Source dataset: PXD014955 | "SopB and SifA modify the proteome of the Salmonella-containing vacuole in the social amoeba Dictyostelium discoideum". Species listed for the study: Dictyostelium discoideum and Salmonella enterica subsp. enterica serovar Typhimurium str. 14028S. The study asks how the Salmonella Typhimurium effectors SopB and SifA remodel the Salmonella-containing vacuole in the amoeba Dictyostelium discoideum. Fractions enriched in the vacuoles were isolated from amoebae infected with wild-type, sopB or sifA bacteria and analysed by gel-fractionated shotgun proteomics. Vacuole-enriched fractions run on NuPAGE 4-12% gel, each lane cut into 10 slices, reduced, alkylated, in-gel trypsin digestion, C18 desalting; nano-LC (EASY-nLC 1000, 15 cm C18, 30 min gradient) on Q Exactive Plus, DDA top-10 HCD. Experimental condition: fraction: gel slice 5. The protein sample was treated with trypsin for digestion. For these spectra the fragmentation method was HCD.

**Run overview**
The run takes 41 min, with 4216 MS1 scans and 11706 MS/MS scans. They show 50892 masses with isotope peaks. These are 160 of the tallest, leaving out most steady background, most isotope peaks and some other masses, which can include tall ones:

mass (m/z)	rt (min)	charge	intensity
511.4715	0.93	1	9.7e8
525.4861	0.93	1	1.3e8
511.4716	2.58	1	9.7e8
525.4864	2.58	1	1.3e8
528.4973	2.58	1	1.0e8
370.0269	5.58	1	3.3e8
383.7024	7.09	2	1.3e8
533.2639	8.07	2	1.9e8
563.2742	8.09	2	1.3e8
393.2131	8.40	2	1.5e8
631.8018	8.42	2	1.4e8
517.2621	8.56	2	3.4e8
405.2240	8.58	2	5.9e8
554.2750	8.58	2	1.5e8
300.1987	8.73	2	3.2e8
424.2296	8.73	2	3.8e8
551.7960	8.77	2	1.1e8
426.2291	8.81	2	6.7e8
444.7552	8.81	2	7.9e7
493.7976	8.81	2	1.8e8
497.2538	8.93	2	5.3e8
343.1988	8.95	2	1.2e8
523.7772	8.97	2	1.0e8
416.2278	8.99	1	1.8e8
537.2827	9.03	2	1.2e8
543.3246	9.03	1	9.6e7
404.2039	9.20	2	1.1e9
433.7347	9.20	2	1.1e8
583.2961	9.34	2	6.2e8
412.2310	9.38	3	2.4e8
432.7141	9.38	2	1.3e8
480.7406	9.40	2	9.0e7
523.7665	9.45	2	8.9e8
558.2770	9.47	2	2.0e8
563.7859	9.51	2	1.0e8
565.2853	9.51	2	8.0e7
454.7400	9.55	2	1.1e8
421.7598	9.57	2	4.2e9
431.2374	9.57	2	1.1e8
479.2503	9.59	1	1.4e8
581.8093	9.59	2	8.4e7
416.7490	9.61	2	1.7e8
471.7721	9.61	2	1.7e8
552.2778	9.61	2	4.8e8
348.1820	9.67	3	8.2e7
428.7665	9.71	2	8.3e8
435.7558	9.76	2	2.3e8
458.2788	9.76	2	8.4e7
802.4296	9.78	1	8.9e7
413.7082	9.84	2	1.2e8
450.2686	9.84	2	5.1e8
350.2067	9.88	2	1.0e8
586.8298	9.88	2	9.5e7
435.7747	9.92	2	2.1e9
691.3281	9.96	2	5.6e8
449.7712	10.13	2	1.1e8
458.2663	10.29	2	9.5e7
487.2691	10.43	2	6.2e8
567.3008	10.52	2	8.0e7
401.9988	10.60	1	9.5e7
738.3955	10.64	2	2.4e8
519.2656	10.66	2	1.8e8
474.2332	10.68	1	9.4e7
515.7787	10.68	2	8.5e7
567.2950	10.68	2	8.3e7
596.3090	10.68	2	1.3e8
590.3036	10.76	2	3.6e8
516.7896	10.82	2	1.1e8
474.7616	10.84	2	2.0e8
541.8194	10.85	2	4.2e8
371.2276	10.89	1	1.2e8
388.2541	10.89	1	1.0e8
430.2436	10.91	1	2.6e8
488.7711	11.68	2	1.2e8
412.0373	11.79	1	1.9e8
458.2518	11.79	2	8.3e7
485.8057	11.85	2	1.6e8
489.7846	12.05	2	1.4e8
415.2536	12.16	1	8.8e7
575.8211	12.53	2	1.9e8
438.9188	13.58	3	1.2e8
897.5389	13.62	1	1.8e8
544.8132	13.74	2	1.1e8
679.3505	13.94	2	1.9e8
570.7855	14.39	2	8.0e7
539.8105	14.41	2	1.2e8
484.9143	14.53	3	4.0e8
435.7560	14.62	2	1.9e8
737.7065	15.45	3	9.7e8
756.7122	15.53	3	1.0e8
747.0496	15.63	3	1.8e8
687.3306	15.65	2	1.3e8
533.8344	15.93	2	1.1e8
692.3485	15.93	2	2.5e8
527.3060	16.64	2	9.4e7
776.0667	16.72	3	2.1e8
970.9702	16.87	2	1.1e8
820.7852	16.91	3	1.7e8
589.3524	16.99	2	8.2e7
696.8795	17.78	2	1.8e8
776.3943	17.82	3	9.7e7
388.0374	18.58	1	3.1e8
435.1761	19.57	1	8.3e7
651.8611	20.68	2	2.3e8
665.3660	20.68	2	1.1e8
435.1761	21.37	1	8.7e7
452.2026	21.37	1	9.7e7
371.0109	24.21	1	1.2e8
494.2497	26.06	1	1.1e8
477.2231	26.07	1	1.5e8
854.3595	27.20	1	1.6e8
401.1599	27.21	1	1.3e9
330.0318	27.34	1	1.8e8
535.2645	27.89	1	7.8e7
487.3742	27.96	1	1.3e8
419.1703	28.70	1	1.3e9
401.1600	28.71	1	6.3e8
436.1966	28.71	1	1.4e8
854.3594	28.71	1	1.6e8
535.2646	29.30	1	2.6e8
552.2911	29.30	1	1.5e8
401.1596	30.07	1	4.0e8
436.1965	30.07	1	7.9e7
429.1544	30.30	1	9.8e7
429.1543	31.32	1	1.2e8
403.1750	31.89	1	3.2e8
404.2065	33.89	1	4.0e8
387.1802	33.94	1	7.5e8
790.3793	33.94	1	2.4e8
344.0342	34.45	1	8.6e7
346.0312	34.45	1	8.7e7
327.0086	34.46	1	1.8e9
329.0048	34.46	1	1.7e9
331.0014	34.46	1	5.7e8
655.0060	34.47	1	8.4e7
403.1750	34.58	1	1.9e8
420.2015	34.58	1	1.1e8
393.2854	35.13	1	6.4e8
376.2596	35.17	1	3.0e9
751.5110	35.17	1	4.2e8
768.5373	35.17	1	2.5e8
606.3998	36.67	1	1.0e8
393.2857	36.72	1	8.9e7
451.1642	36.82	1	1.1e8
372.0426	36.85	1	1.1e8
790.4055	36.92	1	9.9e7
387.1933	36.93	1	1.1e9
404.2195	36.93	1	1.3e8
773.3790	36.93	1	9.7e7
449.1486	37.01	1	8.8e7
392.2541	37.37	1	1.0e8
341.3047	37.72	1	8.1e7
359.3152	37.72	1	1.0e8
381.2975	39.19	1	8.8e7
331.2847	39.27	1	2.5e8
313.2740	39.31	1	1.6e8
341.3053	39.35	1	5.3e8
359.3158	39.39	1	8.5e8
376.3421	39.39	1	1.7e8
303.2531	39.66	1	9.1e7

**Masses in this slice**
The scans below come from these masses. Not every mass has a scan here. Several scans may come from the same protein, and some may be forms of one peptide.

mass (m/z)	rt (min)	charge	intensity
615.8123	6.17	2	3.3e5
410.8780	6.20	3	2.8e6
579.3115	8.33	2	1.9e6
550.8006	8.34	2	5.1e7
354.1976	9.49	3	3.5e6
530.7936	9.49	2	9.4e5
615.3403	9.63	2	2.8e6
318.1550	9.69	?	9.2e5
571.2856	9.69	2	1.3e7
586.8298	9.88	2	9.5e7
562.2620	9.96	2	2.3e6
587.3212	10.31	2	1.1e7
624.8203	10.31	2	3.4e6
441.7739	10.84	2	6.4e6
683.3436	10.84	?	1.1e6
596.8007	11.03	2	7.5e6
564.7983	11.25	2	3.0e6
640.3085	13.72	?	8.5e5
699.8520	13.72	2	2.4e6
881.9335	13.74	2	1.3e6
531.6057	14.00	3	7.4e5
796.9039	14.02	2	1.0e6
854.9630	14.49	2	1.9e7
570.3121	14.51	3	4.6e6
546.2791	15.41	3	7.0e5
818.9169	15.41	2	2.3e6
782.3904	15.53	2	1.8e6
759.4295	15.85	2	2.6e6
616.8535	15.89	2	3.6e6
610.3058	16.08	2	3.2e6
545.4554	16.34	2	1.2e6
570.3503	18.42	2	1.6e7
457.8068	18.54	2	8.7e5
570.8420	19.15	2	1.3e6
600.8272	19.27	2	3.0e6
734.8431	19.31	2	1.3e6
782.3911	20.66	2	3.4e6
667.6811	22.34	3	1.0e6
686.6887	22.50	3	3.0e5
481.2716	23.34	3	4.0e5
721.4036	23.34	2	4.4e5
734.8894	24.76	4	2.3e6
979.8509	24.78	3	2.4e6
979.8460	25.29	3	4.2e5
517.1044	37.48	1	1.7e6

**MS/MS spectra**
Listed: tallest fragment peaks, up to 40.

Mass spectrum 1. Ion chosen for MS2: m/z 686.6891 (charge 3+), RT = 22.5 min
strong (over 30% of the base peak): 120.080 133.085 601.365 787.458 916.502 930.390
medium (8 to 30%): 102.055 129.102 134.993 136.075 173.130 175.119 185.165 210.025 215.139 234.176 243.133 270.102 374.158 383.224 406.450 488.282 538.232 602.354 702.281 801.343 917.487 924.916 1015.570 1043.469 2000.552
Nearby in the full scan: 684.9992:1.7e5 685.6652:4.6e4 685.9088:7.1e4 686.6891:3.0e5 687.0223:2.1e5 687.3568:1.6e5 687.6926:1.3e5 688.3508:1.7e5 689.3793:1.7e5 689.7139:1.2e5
Best match: GH[Carbamidomethyl]YTEGVELVESVLDVVR 0.30; else [Carbamidomethyl]-GHYTEGVELVESVLDVVR 0.20; else GHYTE[Carbamidomethyl]GVELVESVLDVVR 0.20; else other 0.30
Localization is not certain.
Source protein: Tubulin beta chain (tubB, P32256), if the peptide is right
Explained peaks (best match):
imm. E	102.055
imm. Y	136.075
y1	175.119
int EL-28	215.139
int EL	243.133
y4	488.282
y5	601.365
b6	702.281
y7	787.458
b7	801.343
y8	916.502
b8	930.390
y9	1015.570
b9	1043.469

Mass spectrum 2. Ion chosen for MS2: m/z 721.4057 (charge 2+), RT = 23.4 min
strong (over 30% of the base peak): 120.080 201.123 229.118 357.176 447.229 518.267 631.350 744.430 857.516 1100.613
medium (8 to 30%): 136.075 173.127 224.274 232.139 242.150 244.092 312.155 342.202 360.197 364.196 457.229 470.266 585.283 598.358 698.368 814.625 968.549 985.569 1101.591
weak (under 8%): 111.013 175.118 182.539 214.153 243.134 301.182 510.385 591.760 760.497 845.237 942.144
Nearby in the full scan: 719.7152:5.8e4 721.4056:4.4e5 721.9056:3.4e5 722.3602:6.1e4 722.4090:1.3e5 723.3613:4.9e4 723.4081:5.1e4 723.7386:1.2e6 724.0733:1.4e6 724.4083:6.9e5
Best match: DLLDQLIIASQGR 0.99
Source protein: Probable cytochrome P450 519B1 (cyp519B1, Q54Q53)
Explained peaks:
y1	175.118
a2	201.123
int QL-28	214.153
b2	229.118
y2	232.139
int QL	242.150
int DQ	244.092
b3	342.202
int LDQ	357.176
y3	360.197
y4	447.229
b4	457.229
y5	518.267
b5	585.283
y6	631.350
b6	698.368
y7	744.430
y8	857.516
y9-17	968.549
y9	985.569
y10	1100.613

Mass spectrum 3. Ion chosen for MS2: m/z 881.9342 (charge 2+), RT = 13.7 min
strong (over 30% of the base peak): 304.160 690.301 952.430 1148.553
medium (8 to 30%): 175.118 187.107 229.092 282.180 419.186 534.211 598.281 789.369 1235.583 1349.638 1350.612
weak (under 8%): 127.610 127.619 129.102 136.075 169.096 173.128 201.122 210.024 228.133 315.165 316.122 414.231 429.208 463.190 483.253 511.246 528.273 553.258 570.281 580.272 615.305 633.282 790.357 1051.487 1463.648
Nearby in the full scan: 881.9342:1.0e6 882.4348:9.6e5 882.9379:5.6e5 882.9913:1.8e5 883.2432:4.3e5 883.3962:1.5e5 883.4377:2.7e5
Best match: VSLNNSPVYVGVDDER 0.99
Source protein: Probable ATP-dependent RNA helicase ddx18 (ddx18, Q54S03)
Explained peaks:
imm. Y	136.075
b2-18	169.096
int SL-28	173.128
y1	175.118
b2	187.107
int SL	201.122
int LN	228.133
int NN	229.092
b3-18	282.180
y2	304.160
int SLN	315.165
int NNS	316.122
b4	414.231
y3	419.186
int SLNN	429.208
b5-17	511.246
b5	528.273
y4	534.211
b6-17	598.281
b6	615.305
y5	633.282
y6	690.301
y7	789.369
y8	952.430
y10	1148.553
y11	1235.583

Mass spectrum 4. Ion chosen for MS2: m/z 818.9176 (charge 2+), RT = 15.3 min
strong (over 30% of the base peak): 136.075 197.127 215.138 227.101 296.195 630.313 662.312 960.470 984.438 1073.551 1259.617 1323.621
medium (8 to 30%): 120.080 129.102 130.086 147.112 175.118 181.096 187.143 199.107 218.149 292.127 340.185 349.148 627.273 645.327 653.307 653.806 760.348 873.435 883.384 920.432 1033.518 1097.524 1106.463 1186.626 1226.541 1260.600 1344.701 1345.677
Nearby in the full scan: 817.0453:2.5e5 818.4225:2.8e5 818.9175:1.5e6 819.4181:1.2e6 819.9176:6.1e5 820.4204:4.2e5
Best match: ITVPELTQQM[Oxidation]FDAK 0.99
Source protein: Tubulin beta chain (tubB, P32256)
Explained peaks:
imm. F	120.080
y1-18	129.102
y1-17	130.086
y1	147.112
a2	187.143
b2-18	197.127
int PE-28	199.107
b2	215.138
y2	218.149
int PE	227.101
b3-18	296.195
int PEL	340.185
y5	627.273
y11-64(2+)	630.313
y11-18(2+)	653.307
y11-17(2+)	653.806
y11(2+)	662.312
y8	984.438
y9	1097.524
y11-64	1259.617
y11	1323.621

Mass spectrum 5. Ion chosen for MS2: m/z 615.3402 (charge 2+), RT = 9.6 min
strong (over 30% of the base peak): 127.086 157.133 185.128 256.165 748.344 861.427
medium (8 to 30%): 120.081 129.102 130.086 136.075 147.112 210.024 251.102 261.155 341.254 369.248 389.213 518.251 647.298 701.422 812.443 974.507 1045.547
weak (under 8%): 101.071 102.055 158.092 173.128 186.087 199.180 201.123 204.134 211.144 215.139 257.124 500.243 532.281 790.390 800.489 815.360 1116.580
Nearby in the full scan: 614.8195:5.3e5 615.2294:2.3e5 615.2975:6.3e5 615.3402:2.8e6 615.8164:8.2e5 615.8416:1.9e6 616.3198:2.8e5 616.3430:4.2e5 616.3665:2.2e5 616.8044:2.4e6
Best match: IAAIITEE[Carbamidomethyl]QGK 0.30; else other 0.70
Source protein: Probable methylmalonate-semialdehyde/malonate-semialdehyde dehydrogenase [acylating], mitochondrial (mmsdh, Q54I10), if the peptide is right
Explained peaks:
imm. Q	101.071
imm. E	102.055
y1-18	129.102
y1-17	130.086
y1	147.112
a2	157.133
int QG-28	158.092
b2	185.128
int QG	186.087
y2	204.134
int IT	215.139
b3	256.165
a4	341.254
b4	369.248
y4-18	500.243
y4	518.251
y5	647.298
y6	748.344
y7	861.427
y8	974.507
y9	1045.547
y10	1116.580

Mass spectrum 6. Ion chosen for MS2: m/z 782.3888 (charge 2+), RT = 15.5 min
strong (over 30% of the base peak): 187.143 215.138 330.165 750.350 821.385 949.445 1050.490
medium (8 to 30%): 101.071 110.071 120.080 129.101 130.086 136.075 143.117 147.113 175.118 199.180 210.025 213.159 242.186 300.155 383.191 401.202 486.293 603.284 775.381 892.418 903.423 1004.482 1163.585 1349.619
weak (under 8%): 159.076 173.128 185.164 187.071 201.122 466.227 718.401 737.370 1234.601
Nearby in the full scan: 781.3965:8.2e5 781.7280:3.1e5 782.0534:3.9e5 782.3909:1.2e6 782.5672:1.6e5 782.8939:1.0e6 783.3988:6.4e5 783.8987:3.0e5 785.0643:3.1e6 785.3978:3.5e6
Best match: TLDALTGAAFGAS[Formyl]GQR 0.80; else other 0.20
Source protein: Probable methylmalonate-semialdehyde/malonate-semialdehyde dehydrogenase [acylating], mitochondrial (mmsdh, Q54I10), if the peptide is right
Explained peaks:
imm. Q	101.071
imm. F	120.080
int TG	159.076
y1	175.118
int DA	187.071
a2	187.143
b2	215.138
int LDA	300.155
b3	330.165
b4-18	383.191
b4	401.202
y10-18(2+)	466.227
y6	603.284
y7	750.350
y8	821.385
y9	892.418
y10	949.445
y11	1050.490
y12	1163.585
y13	1234.601

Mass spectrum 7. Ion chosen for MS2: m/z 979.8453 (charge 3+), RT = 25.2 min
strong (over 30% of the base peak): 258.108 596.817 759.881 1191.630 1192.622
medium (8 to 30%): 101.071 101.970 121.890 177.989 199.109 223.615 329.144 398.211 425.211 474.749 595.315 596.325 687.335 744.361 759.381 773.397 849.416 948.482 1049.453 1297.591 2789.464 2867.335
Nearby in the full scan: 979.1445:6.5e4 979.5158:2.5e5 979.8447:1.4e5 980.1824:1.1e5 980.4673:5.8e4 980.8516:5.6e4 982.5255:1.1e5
Best match: VPSASM[Oxidation]FLVQLAQEAGVPDGVVN[Deamidated]VIHGGK isolated at M+1 0.55; else other 0.45
Source protein: Probable methylmalonate-semialdehyde/malonate-semialdehyde dehydrogenase [acylating], mitochondrial (mmsdh, Q54I10), if the peptide is right
Explained peaks:
imm. Q	101.071
int EAG	258.108
int AQE	329.144
y4	398.211
y12(2+)	596.817
b8	849.416
b9	948.482
y12	1192.622

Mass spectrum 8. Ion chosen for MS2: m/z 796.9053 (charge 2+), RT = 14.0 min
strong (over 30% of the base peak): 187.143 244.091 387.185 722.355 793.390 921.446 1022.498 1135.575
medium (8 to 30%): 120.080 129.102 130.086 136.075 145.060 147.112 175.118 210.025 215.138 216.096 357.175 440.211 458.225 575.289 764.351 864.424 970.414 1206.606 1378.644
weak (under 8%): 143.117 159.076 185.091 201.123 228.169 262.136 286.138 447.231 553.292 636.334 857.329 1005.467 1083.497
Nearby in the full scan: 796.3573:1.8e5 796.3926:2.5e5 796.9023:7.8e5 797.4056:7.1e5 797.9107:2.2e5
Best match: TLD[Carbamidomethyl]ALTGAAFGASGQR 0.85; else other 0.15
Source protein: Probable methylmalonate-semialdehyde/malonate-semialdehyde dehydrogenase [acylating], mitochondrial (mmsdh, Q54I10)
Explained peaks:
imm. F	120.080
int SG	145.060
int TG	159.076
y1	175.118
a2	187.143
b2	215.138
int GAS	216.096
int D[Carbamidomethyl]A	244.091
int LD[Carbamidomethyl]	286.138
int LD[Carbamidomethyl]A	357.175
b3	387.185
b4-18	440.211
y4	447.231
b4	458.225
b5-18	553.292
y6	575.289
y7	722.355
y8	793.390
y9	864.424
y10	921.446
y11-17	1005.467
y11	1022.498
y12	1135.575
y13	1206.606
y14	1378.644

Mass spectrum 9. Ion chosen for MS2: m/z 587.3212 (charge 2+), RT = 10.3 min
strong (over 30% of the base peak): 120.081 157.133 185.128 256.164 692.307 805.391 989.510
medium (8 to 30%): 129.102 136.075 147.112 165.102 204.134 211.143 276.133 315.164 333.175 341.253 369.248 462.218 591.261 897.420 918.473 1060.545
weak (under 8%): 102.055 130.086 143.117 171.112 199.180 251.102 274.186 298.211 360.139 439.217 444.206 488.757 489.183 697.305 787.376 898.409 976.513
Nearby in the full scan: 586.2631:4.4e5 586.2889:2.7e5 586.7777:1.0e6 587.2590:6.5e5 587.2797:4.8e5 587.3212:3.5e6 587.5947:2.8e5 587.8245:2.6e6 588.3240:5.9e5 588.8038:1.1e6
Best match: IAAIITEEQ[Deamidated]GK 0.99
Source protein: Probable methylmalonate-semialdehyde/malonate-semialdehyde dehydrogenase [acylating], mitochondrial (mmsdh, Q54I10)
Explained peaks:
imm. E	102.055
y1-18	129.102
y1-17	130.086
y1	147.112
a2	157.133
b2	185.128
y2	204.134
b3	256.164
int AII	298.211
y3-18	315.164
y3	333.175
a4	341.253
int TEE	360.139
b4	369.248
y4-18	444.206
y4	462.218
int TEEQ[Deamidated]	489.183
y5	591.261
y6	692.307
y7-18	787.376
y7	805.391
y8	918.473
y9	989.510
y10	1060.545

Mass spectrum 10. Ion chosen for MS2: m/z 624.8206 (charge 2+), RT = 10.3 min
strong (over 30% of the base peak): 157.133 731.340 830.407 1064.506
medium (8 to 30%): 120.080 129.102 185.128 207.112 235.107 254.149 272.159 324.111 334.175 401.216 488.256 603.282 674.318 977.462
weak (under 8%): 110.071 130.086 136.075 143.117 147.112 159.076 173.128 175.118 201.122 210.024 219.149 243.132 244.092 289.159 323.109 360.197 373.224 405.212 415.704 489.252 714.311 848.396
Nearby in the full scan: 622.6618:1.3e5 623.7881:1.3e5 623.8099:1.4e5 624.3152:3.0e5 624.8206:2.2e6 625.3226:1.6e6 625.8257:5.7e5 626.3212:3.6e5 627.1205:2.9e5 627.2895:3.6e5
Best match: none found

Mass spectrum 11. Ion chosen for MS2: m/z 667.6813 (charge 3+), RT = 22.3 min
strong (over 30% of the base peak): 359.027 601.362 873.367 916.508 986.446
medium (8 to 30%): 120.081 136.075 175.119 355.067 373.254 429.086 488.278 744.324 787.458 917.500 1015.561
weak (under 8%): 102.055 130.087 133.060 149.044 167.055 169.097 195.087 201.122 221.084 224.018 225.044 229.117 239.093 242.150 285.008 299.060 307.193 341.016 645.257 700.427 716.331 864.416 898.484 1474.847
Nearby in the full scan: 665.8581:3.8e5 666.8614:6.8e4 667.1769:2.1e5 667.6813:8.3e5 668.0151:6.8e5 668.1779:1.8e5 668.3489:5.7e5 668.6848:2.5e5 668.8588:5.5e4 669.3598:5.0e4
Best match: GHYTEGVELVESVLDVVR 0.99
Source protein: Tubulin beta chain (tubB, P32256)
Explained peaks:
imm. E	102.055
imm. Y	136.075
y1	175.119
b2	195.087
int VE-28	201.122
int VE	229.117
y3	373.254
y4	488.278
y5	601.362
b6	645.257
y6	700.427
a7	716.331
b7	744.324
y7	787.458
b16(2+)	864.416
b8	873.367
y8-18	898.484
y8	916.508
b9	986.446
y9	1015.561

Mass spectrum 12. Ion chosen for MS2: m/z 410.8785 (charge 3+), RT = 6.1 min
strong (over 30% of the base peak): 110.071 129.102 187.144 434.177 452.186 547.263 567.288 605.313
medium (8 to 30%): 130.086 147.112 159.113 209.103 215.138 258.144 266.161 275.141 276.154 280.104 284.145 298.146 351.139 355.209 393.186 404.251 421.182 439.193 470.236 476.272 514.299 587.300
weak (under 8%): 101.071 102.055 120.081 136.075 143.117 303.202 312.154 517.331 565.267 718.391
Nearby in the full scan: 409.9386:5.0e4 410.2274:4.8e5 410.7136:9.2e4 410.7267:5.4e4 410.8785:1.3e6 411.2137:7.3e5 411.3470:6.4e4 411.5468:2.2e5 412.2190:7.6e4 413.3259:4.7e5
Best match: [Formyl]-NHATIVPDAHK 0.90
Source protein: Probable methylmalonate-semialdehyde/malonate-semialdehyde dehydrogenase [acylating], mitochondrial (mmsdh, Q54I10)
Explained peaks:
imm. H	110.071
y1-18	129.102
y1-17	130.086
y1	147.112
int TI-28	187.144
int HA	209.103
int TI	215.138
y2-18	266.161
y5-18(2+)	275.141
b2	280.104
y5(2+)	284.145
int VPD	312.154
b3	351.139
y3	355.209
int PDAH	421.182
b4-18	434.177
b4	452.186
y4	470.236
y9(2+)	476.272
b5-18	547.263
b5	565.267
y5	567.288

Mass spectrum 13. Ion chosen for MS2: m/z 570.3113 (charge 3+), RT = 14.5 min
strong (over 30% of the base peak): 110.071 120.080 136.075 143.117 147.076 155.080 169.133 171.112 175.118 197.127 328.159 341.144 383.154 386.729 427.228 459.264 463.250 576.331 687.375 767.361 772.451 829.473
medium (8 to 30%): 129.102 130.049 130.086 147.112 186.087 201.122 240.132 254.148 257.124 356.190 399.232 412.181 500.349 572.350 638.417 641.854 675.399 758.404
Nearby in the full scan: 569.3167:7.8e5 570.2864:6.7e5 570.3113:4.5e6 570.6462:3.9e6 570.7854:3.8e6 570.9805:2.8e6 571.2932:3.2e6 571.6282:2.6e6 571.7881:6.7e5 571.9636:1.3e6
Best match: VAGGAAPGADLGPVISAASK 0.99
Source protein: Probable methylmalonate-semialdehyde/malonate-semialdehyde dehydrogenase [acylating], mitochondrial (mmsdh, Q54I10)
Explained peaks:
y1-18	129.102
y1-17	130.086
a2	143.117
y1	147.112
b2	171.112
int AGG	186.087
int AAP	240.132
int GPV	254.148
int AGGA	257.124
int PGAD	341.144
b5	356.190
y8(2+)	386.729
a6	399.232
b6	427.228
y5	463.250
y6	576.331
y14(2+)	641.854
y7	675.399
b10	767.361
y8	772.451
y9	829.473

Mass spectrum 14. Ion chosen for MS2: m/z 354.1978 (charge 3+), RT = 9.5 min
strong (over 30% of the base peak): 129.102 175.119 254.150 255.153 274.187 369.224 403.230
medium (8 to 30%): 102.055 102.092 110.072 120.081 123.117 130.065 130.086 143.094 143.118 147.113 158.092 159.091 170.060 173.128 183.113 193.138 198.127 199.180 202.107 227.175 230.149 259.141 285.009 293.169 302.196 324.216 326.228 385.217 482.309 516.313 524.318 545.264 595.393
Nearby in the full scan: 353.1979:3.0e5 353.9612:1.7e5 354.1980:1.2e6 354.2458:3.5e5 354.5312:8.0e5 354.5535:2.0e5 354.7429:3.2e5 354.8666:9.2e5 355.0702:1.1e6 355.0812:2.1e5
Best match: TKEWLEVR 0.99
Source protein: Probable methylmalonate-semialdehyde/malonate-semialdehyde dehydrogenase [acylating], mitochondrial (mmsdh, Q54I10)
Explained peaks:
imm. E	102.055
y1-17	158.092
imm. W	159.091
y1	175.119
b2	230.149
y2	274.187
y3-18	385.217
y3	403.230
y4	516.313

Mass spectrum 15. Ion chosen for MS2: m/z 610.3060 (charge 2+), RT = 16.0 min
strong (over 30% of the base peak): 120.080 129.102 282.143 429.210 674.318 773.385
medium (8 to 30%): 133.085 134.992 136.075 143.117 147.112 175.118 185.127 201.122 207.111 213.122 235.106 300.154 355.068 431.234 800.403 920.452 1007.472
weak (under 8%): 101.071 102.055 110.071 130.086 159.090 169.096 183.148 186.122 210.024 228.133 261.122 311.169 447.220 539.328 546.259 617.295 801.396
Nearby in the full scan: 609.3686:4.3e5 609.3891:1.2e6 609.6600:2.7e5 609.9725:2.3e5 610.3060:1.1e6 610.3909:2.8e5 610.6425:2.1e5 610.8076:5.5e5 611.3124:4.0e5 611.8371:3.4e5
Best match: [Formyl]-AISFVGADQAGR 0.85; else other 0.15
Source protein: Probable methylmalonate-semialdehyde/malonate-semialdehyde dehydrogenase [acylating], mitochondrial (mmsdh, Q54I10)
Explained peaks:
imm. Q	101.071
imm. F	120.080
y1	175.118
a2	185.127
int IS	201.122
int SF-28	207.111
b2	213.122
int VGA	228.133
int SF	235.106
b3-18	282.143
b3	300.154
b4-18	429.210
y4	431.234
b4	447.220
y5	546.259
y6	617.295
y7	674.318
y8	773.385
y9	920.452

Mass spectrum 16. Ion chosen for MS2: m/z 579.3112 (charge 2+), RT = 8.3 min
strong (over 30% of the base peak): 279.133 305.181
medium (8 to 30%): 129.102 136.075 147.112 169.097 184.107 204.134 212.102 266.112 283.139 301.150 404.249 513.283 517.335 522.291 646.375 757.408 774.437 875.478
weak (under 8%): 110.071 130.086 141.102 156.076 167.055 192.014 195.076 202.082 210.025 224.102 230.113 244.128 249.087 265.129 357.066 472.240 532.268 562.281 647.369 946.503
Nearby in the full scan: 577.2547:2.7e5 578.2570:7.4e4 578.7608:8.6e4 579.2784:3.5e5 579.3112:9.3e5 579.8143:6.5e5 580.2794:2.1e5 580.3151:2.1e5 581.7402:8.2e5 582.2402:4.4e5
Best match: unassigned

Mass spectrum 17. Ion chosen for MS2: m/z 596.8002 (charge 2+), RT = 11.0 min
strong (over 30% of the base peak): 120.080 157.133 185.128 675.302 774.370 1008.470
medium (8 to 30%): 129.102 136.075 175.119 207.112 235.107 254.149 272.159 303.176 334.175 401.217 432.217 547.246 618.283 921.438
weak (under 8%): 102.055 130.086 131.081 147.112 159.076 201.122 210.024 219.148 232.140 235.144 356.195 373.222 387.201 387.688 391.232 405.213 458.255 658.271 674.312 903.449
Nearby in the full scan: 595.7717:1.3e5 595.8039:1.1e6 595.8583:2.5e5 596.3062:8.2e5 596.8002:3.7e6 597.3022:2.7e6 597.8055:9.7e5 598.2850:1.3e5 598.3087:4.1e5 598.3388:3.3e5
Best match: AISFVGADQ[Deamidated]AGR 0.99
Source protein: Probable methylmalonate-semialdehyde/malonate-semialdehyde dehydrogenase [acylating], mitochondrial (mmsdh, Q54I10)
Explained peaks:
imm. F	120.080
a2	157.133
y1	175.119
b2	185.128
int IS	201.122
int SF-28	207.112
y2	232.140
int SF	235.107
b3-18	254.149
b3	272.159
y3	303.176
int SFV	334.175
y8(2+)	387.688
b4-18	401.217
y4	432.217
y5	547.246
y6	618.283
y7-17	658.271
y7	675.302
y8	774.370
y9	921.438
y10	1008.470

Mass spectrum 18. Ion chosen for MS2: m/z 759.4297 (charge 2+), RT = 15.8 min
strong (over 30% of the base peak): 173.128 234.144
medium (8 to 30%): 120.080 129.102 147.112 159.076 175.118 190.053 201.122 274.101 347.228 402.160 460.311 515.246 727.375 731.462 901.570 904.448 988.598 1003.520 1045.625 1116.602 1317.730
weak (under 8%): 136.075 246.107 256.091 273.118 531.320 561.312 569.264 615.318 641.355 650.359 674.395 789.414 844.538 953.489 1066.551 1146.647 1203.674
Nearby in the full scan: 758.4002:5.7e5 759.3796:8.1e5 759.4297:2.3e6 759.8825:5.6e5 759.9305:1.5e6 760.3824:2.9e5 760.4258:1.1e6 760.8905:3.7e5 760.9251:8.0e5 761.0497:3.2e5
Best match: SIGGGTGSGLGTLLISK 0.99
Source protein: Tubulin beta chain (tubB, P32256)
Explained peaks:
y1-18	129.102
y1	147.112
int GT	159.076
a2	173.128
b2	201.122
y2	234.144
int TGS	246.107
int GGGT	273.118
y3	347.228
y4	460.311
y15-18(2+)	650.359
y7	731.462
y8	844.538
y9	901.570
y10	988.598
y11	1045.625
y15	1317.730

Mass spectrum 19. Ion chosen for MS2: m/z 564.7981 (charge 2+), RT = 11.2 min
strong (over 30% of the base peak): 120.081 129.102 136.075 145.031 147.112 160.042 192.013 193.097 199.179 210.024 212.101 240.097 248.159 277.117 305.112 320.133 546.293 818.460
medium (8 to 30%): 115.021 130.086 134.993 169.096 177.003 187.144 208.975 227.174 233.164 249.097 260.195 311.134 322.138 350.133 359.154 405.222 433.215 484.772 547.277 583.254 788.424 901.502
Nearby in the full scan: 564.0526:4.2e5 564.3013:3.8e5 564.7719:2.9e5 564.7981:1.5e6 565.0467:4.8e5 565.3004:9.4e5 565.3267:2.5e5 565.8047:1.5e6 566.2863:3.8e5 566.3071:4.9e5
Best match: [Formyl]-NPATQELVTK 0.35; else other 0.65
Source protein: Probable methylmalonate-semialdehyde/malonate-semialdehyde dehydrogenase [acylating], mitochondrial (mmsdh, Q54I10), if the peptide is right
Explained peaks:
y1-18	129.102
y1-17	130.086
y1	147.112
a2	212.101
b2	240.097
y2	248.159
b3	311.134
int TQE	359.154
y9-18(2+)	484.772
y7	818.460

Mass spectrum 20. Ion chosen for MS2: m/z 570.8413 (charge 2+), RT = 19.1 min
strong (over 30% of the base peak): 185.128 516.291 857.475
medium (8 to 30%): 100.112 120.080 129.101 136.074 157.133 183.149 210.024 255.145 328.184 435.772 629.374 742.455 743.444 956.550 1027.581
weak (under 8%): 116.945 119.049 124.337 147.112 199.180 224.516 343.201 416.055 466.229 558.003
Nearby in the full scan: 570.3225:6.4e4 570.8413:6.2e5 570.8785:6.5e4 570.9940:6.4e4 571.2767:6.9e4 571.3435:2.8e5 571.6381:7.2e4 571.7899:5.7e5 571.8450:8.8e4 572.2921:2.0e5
Best match: LAVN[Deamidated]LIPFPR 0.98
Source protein: Tubulin beta chain (tubB, P32256)
Explained peaks:
imm. F	120.080
a2	157.133
b2	185.128
y2-17	255.145
int VN[Deamidated]L	328.184
y4	516.291
y5	629.374
y6	742.455
y7	857.475
y8	956.550
y9	1027.581

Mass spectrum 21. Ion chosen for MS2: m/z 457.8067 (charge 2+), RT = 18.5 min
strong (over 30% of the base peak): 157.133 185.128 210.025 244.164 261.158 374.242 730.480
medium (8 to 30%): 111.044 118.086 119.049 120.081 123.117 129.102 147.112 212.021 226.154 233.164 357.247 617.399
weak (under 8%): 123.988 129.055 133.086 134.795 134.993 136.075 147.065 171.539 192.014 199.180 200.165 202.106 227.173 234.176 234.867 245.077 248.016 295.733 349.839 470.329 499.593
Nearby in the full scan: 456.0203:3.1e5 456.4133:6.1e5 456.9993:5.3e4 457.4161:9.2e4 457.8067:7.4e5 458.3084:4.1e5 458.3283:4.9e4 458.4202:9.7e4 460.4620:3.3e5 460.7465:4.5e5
Best match: ALLFLLPK 0.99
Source protein: Probable ATP-dependent RNA helicase ddx18 (ddx18, Q54S03) (or a close relative)
Explained peaks:
imm. F	120.081
y1-18	129.102
y1	147.112
a2	157.133
b2	185.128
int LL-28	199.180
y2-18	226.154
int LL	227.173
int LF-28	233.164
y2	244.164
int LF	261.158
y3	357.247
int LLF	374.242
y4	470.329
y5	617.399
y6	730.480

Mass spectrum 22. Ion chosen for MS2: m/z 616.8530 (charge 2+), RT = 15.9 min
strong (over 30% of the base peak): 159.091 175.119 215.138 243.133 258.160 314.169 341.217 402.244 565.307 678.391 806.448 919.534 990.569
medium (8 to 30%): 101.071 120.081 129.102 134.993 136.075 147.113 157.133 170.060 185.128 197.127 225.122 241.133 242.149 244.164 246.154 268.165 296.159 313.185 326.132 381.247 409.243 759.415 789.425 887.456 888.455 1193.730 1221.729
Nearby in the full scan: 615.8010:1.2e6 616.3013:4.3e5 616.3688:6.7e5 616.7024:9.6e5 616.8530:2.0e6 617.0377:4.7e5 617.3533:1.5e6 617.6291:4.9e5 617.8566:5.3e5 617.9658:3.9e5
Best match: ELALQIYGVAR 0.99
Source protein: Probable ATP-dependent RNA helicase ddx18 (ddx18, Q54S03)
Explained peaks:
imm. Q	101.071
imm. Y	136.075
int LA-28	157.133
y1	175.119
int LA	185.128
a2	215.138
b2-18	225.122
int LQ	242.149
b2	243.133
y2	246.154
b3-18	296.159
int ALQ	313.185
b3	314.169
y4	402.244
b4-18	409.243
y5	565.307
y6	678.391
y7-17	789.425
y7	806.448
y8	919.534
y9	990.569

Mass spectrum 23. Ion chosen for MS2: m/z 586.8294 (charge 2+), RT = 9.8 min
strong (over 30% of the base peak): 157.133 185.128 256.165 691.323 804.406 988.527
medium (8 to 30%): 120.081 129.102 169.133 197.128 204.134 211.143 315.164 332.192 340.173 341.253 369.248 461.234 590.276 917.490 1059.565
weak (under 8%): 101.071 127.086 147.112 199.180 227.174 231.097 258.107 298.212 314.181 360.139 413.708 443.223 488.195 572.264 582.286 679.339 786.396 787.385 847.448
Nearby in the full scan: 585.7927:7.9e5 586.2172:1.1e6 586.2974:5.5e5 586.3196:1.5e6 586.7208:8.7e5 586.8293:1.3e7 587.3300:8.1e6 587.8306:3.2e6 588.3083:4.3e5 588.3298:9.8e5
Relative to scan 9, the neutral mass is about 0.98 Da lighter. Recurring here: scan 9's b2, b3, b4, y1 and y2. Shifted by that mass: that scan's y3 to 332.192, y4 to 461.234, y5 to 590.276, y6 to 691.323, y7 to 804.406.
Best match: IAAIITEEQGK 0.99
Source protein: Probable methylmalonate-semialdehyde/malonate-semialdehyde dehydrogenase [acylating], mitochondrial (mmsdh, Q54I10)
Explained peaks:
imm. Q	101.071
y1-18	129.102
y1	147.112
a2	157.133
b2	185.128
int II-28	199.180
y2	204.134
int II	227.174
int TE	231.097
b3	256.165
int EQ	258.107
int AII	298.212
y3-18	314.181
y3-17	315.164
y3	332.192
a4	341.253
int TEE	360.139
b4	369.248
y4-18	443.223
y4	461.234
int TEEQ	488.195
y5-18	572.264
y5	590.276
y6	691.323
y7-18	786.396
y7-17	787.385
y7	804.406
y8	917.490
y9	988.527
y10	1059.565

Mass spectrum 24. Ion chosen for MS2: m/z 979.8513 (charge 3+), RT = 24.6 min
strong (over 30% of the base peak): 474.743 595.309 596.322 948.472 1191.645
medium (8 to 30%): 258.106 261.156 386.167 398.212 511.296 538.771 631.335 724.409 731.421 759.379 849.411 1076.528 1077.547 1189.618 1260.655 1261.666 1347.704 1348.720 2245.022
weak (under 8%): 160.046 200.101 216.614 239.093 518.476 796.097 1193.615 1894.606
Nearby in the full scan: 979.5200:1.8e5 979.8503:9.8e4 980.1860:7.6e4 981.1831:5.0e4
Best match: VPSASM[Oxidation]FLVQLAQEAGVPDGVVNVIHGGK isolated at M+2 0.65; else PVSASM[Oxidation]FLVQLAQEAGVPDGVVNVIHGGK isolated at M+2 0.25
Two adjacent residues could be the other way round.
Source protein: Probable methylmalonate-semialdehyde/malonate-semialdehyde dehydrogenase [acylating], mitochondrial (mmsdh, Q54I10), if the peptide is right
Explained peaks (best match):
int AQ	200.101
int QE	258.106
y3	261.156
int QEAG	386.167
y4	398.212
y5	511.296
y12(2+)	596.322
y7	724.409
b8	849.411
b9	948.472
b10	1076.528
b11	1189.618
y12	1191.645
b12	1260.655
b12 iso1	1261.666

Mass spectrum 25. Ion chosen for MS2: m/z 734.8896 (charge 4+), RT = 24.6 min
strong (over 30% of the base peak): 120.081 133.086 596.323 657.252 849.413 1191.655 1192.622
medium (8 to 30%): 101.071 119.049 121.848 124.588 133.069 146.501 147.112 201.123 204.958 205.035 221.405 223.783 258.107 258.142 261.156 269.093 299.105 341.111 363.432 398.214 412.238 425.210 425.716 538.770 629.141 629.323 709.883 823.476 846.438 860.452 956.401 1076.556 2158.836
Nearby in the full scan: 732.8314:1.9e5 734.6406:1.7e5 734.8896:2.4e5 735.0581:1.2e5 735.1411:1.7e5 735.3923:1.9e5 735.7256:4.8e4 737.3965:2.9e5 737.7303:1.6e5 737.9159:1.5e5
Best match: VPSASM[Oxidation]FLVQLAQEAGVPDGVVNVIHGGK isolated at M+1 0.90
Source protein: Probable methylmalonate-semialdehyde/malonate-semialdehyde dehydrogenase [acylating], mitochondrial (mmsdh, Q54I10)
Explained peaks:
imm. Q	101.071
imm. F	120.081
y1	147.112
int QE	258.107
y3	261.156
y4	398.214
y8(2+)	412.238
y12(2+)	596.323
y15(2+)	709.883
y8	823.476
b8	849.413
b10	1076.556
y12	1191.655

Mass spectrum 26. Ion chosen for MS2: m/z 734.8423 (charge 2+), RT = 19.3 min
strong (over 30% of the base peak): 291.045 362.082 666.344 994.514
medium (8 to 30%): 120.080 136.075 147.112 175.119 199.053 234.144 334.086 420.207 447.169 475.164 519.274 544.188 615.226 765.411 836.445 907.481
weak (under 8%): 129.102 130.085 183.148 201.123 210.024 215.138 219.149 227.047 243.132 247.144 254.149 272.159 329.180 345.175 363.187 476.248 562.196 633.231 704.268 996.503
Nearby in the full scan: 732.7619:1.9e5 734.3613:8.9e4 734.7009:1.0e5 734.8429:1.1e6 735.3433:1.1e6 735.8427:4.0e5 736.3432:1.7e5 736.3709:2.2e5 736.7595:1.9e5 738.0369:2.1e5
Best match: C[Pyro-carbamidomethyl]M[Oxidation]ALSAAVFVGESK 0.90
Source protein: Probable methylmalonate-semialdehyde/malonate-semialdehyde dehydrogenase [acylating], mitochondrial (mmsdh, Q54I10)
Explained peaks:
imm. F	120.080
y1-18	129.102
y1-17	130.085
y1	147.112
int LS	201.123
int VF-28	219.149
b2-64	227.047
y2	234.144
int VF	247.144
int ALS-18	254.149
int ALS	272.159
b2	291.045
int SAAV	329.180
a3	334.086
y3-18	345.175
b3	362.082
y3	363.187
y4	420.207
a4	447.169
b4	475.164
y5	519.274
b5-18	544.188
b5	562.196
b6-18	615.226
b6	633.231
y6	666.344
b7	704.268
y7	765.411
y8	836.445
y9	907.481
y10	994.514

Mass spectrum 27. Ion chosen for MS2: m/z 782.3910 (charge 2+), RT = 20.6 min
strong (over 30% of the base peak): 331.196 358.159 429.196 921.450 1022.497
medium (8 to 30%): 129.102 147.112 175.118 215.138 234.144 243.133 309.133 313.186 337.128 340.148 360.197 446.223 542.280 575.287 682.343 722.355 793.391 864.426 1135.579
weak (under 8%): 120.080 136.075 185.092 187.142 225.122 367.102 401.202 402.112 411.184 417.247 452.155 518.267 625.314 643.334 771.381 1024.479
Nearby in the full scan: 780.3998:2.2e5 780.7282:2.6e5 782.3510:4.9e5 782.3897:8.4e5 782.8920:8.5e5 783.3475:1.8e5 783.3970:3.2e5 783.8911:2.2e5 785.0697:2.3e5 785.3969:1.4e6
Against scan 8, this peptide measures about 29.03 Da lighter. Shared peaks include that scan's y1, y6, y7, y8, y9, y10, y11 and y12. Moved by the same mass: that scan's b3 to 358.159, b4 to 429.196.
Best match: [Formyl]-TLDALTGAAFGASGQR 0.85; else other 0.15
Source protein: Probable methylmalonate-semialdehyde/malonate-semialdehyde dehydrogenase [acylating], mitochondrial (mmsdh, Q54I10)
Explained peaks:
imm. F	120.080
y1	175.118
a2	215.138
b2-18	225.122
b2	243.133
b3-18	340.148
b3	358.159
y3	360.197
a4	401.202
b4-18	411.184
b4	429.196
y5	518.267
b5	542.280
y6	575.287
b6-18	625.314
b7-18	682.343
y7	722.355
b8	771.381
y8	793.391
y9	864.426
y10	921.450
y11	1022.497
y12	1135.579

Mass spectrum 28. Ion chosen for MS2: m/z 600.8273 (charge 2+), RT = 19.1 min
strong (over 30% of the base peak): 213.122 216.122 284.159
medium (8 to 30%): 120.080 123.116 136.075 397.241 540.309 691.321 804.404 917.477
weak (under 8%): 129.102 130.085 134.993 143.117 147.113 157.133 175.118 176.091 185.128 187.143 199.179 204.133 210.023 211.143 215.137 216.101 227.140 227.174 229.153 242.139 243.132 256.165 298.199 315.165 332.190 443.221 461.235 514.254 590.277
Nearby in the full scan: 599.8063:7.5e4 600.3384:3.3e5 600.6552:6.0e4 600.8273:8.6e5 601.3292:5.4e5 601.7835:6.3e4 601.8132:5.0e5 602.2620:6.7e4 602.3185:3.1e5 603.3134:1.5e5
Compared with scan 23, the neutral mass is about 28.00 Da heavier. Recurring here: that scan's y1, y2, y3, y4, y5, y6, y7 and y8. Shifted by that mass: scan 23's b2 to 213.122, b3 to 284.159, b4 to 397.241.
Best match: [Formyl]-IAAIITEEQGK 0.90
Source protein: Probable methylmalonate-semialdehyde/malonate-semialdehyde dehydrogenase [acylating], mitochondrial (mmsdh, Q54I10)
Explained peaks:
y1-18	129.102
y1-17	130.085
y1	147.113
a2	185.128
int IT-28	187.143
int II-28	199.179
y2	204.133
b2	213.122
int IT	215.137
int II	227.174
a3	256.165
b3	284.159
y3-17	315.165
y3	332.190
b4	397.241
y4-18	443.221
y4	461.235
y5	590.277
y6	691.321
y7	804.404
y8	917.477

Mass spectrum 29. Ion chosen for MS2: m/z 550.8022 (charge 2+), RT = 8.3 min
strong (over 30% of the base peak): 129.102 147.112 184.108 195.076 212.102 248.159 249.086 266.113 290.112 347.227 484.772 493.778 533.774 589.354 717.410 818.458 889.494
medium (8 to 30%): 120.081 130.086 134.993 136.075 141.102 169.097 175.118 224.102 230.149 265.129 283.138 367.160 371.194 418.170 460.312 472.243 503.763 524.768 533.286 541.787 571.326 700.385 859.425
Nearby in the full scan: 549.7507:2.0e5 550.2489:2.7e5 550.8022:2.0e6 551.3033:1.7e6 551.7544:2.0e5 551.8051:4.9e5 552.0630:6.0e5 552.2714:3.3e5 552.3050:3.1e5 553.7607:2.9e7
Best match: NPATQELVTK 0.99
Source protein: Probable methylmalonate-semialdehyde/malonate-semialdehyde dehydrogenase [acylating], mitochondrial (mmsdh, Q54I10)
Explained peaks:
y1-18	129.102
y1-17	130.086
int PA-28	141.102
y1	147.112
int PA	169.097
a2	184.108
b2-17	195.076
b2	212.102
y2-18	230.149
y2	248.159
b3-18	265.129
b3-17	266.113
b3	283.138
y3	347.227
b4-17	367.160
int QEL	371.194
y4	460.312
y9-18(2+)	484.772
y9(2+)	493.778
y5	589.354
y6-17	700.385
y6	717.410
y7	818.458
y8	889.494

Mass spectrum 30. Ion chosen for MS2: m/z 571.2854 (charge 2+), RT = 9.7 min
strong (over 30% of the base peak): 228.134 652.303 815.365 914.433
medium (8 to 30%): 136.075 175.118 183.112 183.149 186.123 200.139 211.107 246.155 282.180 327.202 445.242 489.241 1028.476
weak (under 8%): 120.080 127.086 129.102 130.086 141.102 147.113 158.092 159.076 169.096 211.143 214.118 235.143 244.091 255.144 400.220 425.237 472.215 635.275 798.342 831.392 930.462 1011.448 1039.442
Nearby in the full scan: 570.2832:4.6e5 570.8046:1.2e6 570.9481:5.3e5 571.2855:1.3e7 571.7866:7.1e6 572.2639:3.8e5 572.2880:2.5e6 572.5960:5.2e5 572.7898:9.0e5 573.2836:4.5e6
Best match: INVYYNEAR 0.99
Source protein: Tubulin beta chain (tubB, P32256)
Explained peaks:
imm. Y	136.075
y1-17	158.092
y1	175.118
int NV-28	186.123
a2	200.139
b2-17	211.107
int NV	214.118
b2	228.134
int NE	244.091
y2	246.155
b3	327.202
y4-17	472.215
y4	489.241
y5-17	635.275
y5	652.303
y6-17	798.342
y6	815.365
y7	914.433
y8-17	1011.448
y8	1028.476

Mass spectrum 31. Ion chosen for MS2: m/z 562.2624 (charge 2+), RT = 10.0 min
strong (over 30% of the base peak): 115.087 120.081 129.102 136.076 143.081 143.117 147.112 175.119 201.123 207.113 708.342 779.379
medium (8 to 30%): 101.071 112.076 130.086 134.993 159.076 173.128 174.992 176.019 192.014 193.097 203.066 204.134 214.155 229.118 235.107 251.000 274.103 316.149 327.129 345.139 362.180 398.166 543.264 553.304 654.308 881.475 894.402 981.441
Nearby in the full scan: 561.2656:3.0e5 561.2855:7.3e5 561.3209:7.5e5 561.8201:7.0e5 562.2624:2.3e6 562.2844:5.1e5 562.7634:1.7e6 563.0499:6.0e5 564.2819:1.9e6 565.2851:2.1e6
Best match: AASDAFPAW[Dioxidation]R 0.85; else other 0.15
Source protein: Probable methylmalonate-semialdehyde/malonate-semialdehyde dehydrogenase [acylating], mitochondrial (mmsdh, Q54I10)
Explained peaks:
a2	115.087
imm. F	120.081
b2	143.081
y1	175.119
int ASD	274.103
b4-18	327.129
b4	345.139
b5-18	398.166
y4-18	543.264
y5	708.342
y6	779.379
y7	894.402
y8	981.441

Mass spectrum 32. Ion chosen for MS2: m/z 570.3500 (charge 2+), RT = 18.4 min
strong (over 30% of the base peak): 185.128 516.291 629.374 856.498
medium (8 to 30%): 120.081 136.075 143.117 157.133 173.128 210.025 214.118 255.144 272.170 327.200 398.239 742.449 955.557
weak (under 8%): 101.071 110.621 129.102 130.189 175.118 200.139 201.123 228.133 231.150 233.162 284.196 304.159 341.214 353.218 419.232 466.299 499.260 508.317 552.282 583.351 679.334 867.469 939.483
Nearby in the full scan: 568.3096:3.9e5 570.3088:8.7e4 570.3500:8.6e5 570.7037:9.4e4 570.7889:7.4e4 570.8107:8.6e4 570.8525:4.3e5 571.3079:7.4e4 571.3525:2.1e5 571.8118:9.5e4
Relative to scan 20, this peptide measures about 0.98 Da lighter. Shared peaks include scan 20's b2, y4, y5 and y6. Shifted by that mass: that scan's y7 to 856.498, y8 to 955.557.
Best match: LAVNLIPFPR 0.99
Source protein: Tubulin beta chain (tubB, P32256)
Explained peaks:
imm. F	120.081
a2	157.133
y1	175.118
b2	185.128
int NL-28	200.139
int VN	214.118
int NL	228.133
y2-17	255.144
y2	272.170
b3	284.196
int VNL	327.200
int NLI	341.214
b4	398.239
y3	419.232
y4-17	499.260
y4	516.291
y5	629.374
y6	742.449
y7	856.498
y8	955.557

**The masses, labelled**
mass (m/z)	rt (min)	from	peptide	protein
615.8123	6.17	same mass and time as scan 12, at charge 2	[Formyl]-NHATIVPDAHK	mmsdh
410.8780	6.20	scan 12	[Formyl]-NHATIVPDAHK	mmsdh
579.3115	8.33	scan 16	unassigned	-
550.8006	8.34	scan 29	NPATQELVTK	mmsdh
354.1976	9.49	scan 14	TKEWLEVR	mmsdh
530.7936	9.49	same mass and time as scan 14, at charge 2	TKEWLEVR	mmsdh
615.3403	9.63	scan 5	IAAIITEE[Carbamidomethyl]QGK (only a guess)	mmsdh, if the peptide is right
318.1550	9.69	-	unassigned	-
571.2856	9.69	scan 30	INVYYNEAR	tubB
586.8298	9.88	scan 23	IAAIITEEQGK	mmsdh
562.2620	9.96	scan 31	AASDAFPAW[Dioxidation]R	mmsdh
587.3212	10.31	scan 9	IAAIITEEQ[Deamidated]GK	mmsdh
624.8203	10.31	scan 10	unassigned	-
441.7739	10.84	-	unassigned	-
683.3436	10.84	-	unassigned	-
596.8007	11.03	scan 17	AISFVGADQ[Deamidated]AGR	mmsdh
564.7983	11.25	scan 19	[Formyl]-NPATQELVTK (only a guess)	mmsdh, if the peptide is right
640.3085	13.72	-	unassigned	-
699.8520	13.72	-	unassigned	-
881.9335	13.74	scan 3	VSLNNSPVYVGVDDER	ddx18
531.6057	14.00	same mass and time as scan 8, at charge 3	TLD[Carbamidomethyl]ALTGAAFGASGQR	mmsdh
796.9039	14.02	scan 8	TLD[Carbamidomethyl]ALTGAAFGASGQR	mmsdh
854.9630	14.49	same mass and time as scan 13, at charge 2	VAGGAAPGADLGPVISAASK	mmsdh
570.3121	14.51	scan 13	VAGGAAPGADLGPVISAASK	mmsdh
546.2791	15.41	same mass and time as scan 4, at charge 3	ITVPELTQQM[Oxidation]FDAK	tubB
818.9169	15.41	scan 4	ITVPELTQQM[Oxidation]FDAK	tubB
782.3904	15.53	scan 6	TLDALTGAAFGAS[Formyl]GQR (uncertain)	mmsdh, if the peptide is right
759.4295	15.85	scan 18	SIGGGTGSGLGTLLISK	tubB
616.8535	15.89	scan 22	ELALQIYGVAR	ddx18
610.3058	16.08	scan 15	[Formyl]-AISFVGADQAGR	mmsdh
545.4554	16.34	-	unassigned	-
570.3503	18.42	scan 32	LAVNLIPFPR	tubB
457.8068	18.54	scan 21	ALLFLLPK	ddx18 (or a close relative)
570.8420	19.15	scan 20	LAVN[Deamidated]LIPFPR	tubB
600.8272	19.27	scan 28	[Formyl]-IAAIITEEQGK	mmsdh
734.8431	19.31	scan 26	C[Pyro-carbamidomethyl]M[Oxidation]ALSAAVFVGESK	mmsdh
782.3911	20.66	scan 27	[Formyl]-TLDALTGAAFGASGQR	mmsdh
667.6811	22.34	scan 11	GHYTEGVELVESVLDVVR	tubB
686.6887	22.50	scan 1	GH[Carbamidomethyl]YTEGVELVESVLDVVR (only a guess)	tubB, if the peptide is right
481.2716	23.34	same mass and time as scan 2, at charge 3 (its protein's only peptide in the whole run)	DLLDQLIIASQGR	cyp519B1 (rests on one peptide)
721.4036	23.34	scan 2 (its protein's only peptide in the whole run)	DLLDQLIIASQGR	cyp519B1 (rests on one peptide)
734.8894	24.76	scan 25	VPSASM[Oxidation]FLVQLAQEAGVPDGVVNVIHGGK isolated at M+1	mmsdh
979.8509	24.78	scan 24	VPSASM[Oxidation]FLVQLAQEAGVPDGVVNVIHGGK isolated at M+2 (uncertain)	mmsdh, if the peptide is right
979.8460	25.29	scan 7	VPSASM[Oxidation]FLVQLAQEAGVPDGVVN[Deamidated]VIHGGK isolated at M+1 (uncertain)	mmsdh, if the peptide is right
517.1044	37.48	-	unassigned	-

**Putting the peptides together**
- Scans 3, 21 and 22: 3 peptides of Probable ATP-dependent RNA helicase ddx18 (ddx18, Q54S03). These scans cover residues 202-212, 317-332 and 466-473 of its 602 residues. 1 of the peptides could also come from a close relative.
- Scans 4, 11, 18, 20, 30 and 32: 5 peptides of Tubulin beta chain (tubB, P32256). These scans cover residues 52-60, 109-126, 143-159, 258-267 and 289-302 of its 455 residues. Scan 1 may belong here too.
- Scans 8, 9, 12, 13, 14, 15, 17, 23, 25, 26, 27, 28, 29 and 31: 10 peptides of Probable methylmalonate-semialdehyde/malonate-semialdehyde dehydrogenase [acylating], mitochondrial (mmsdh, Q54I10). These scans cover residues 43-60, 75-84, 109-119, 204-232, 246-257, 278-288, 291-320 and 335-354 of its 528 residues. Scans 5, 6, 7, 19 and 24 may belong here too.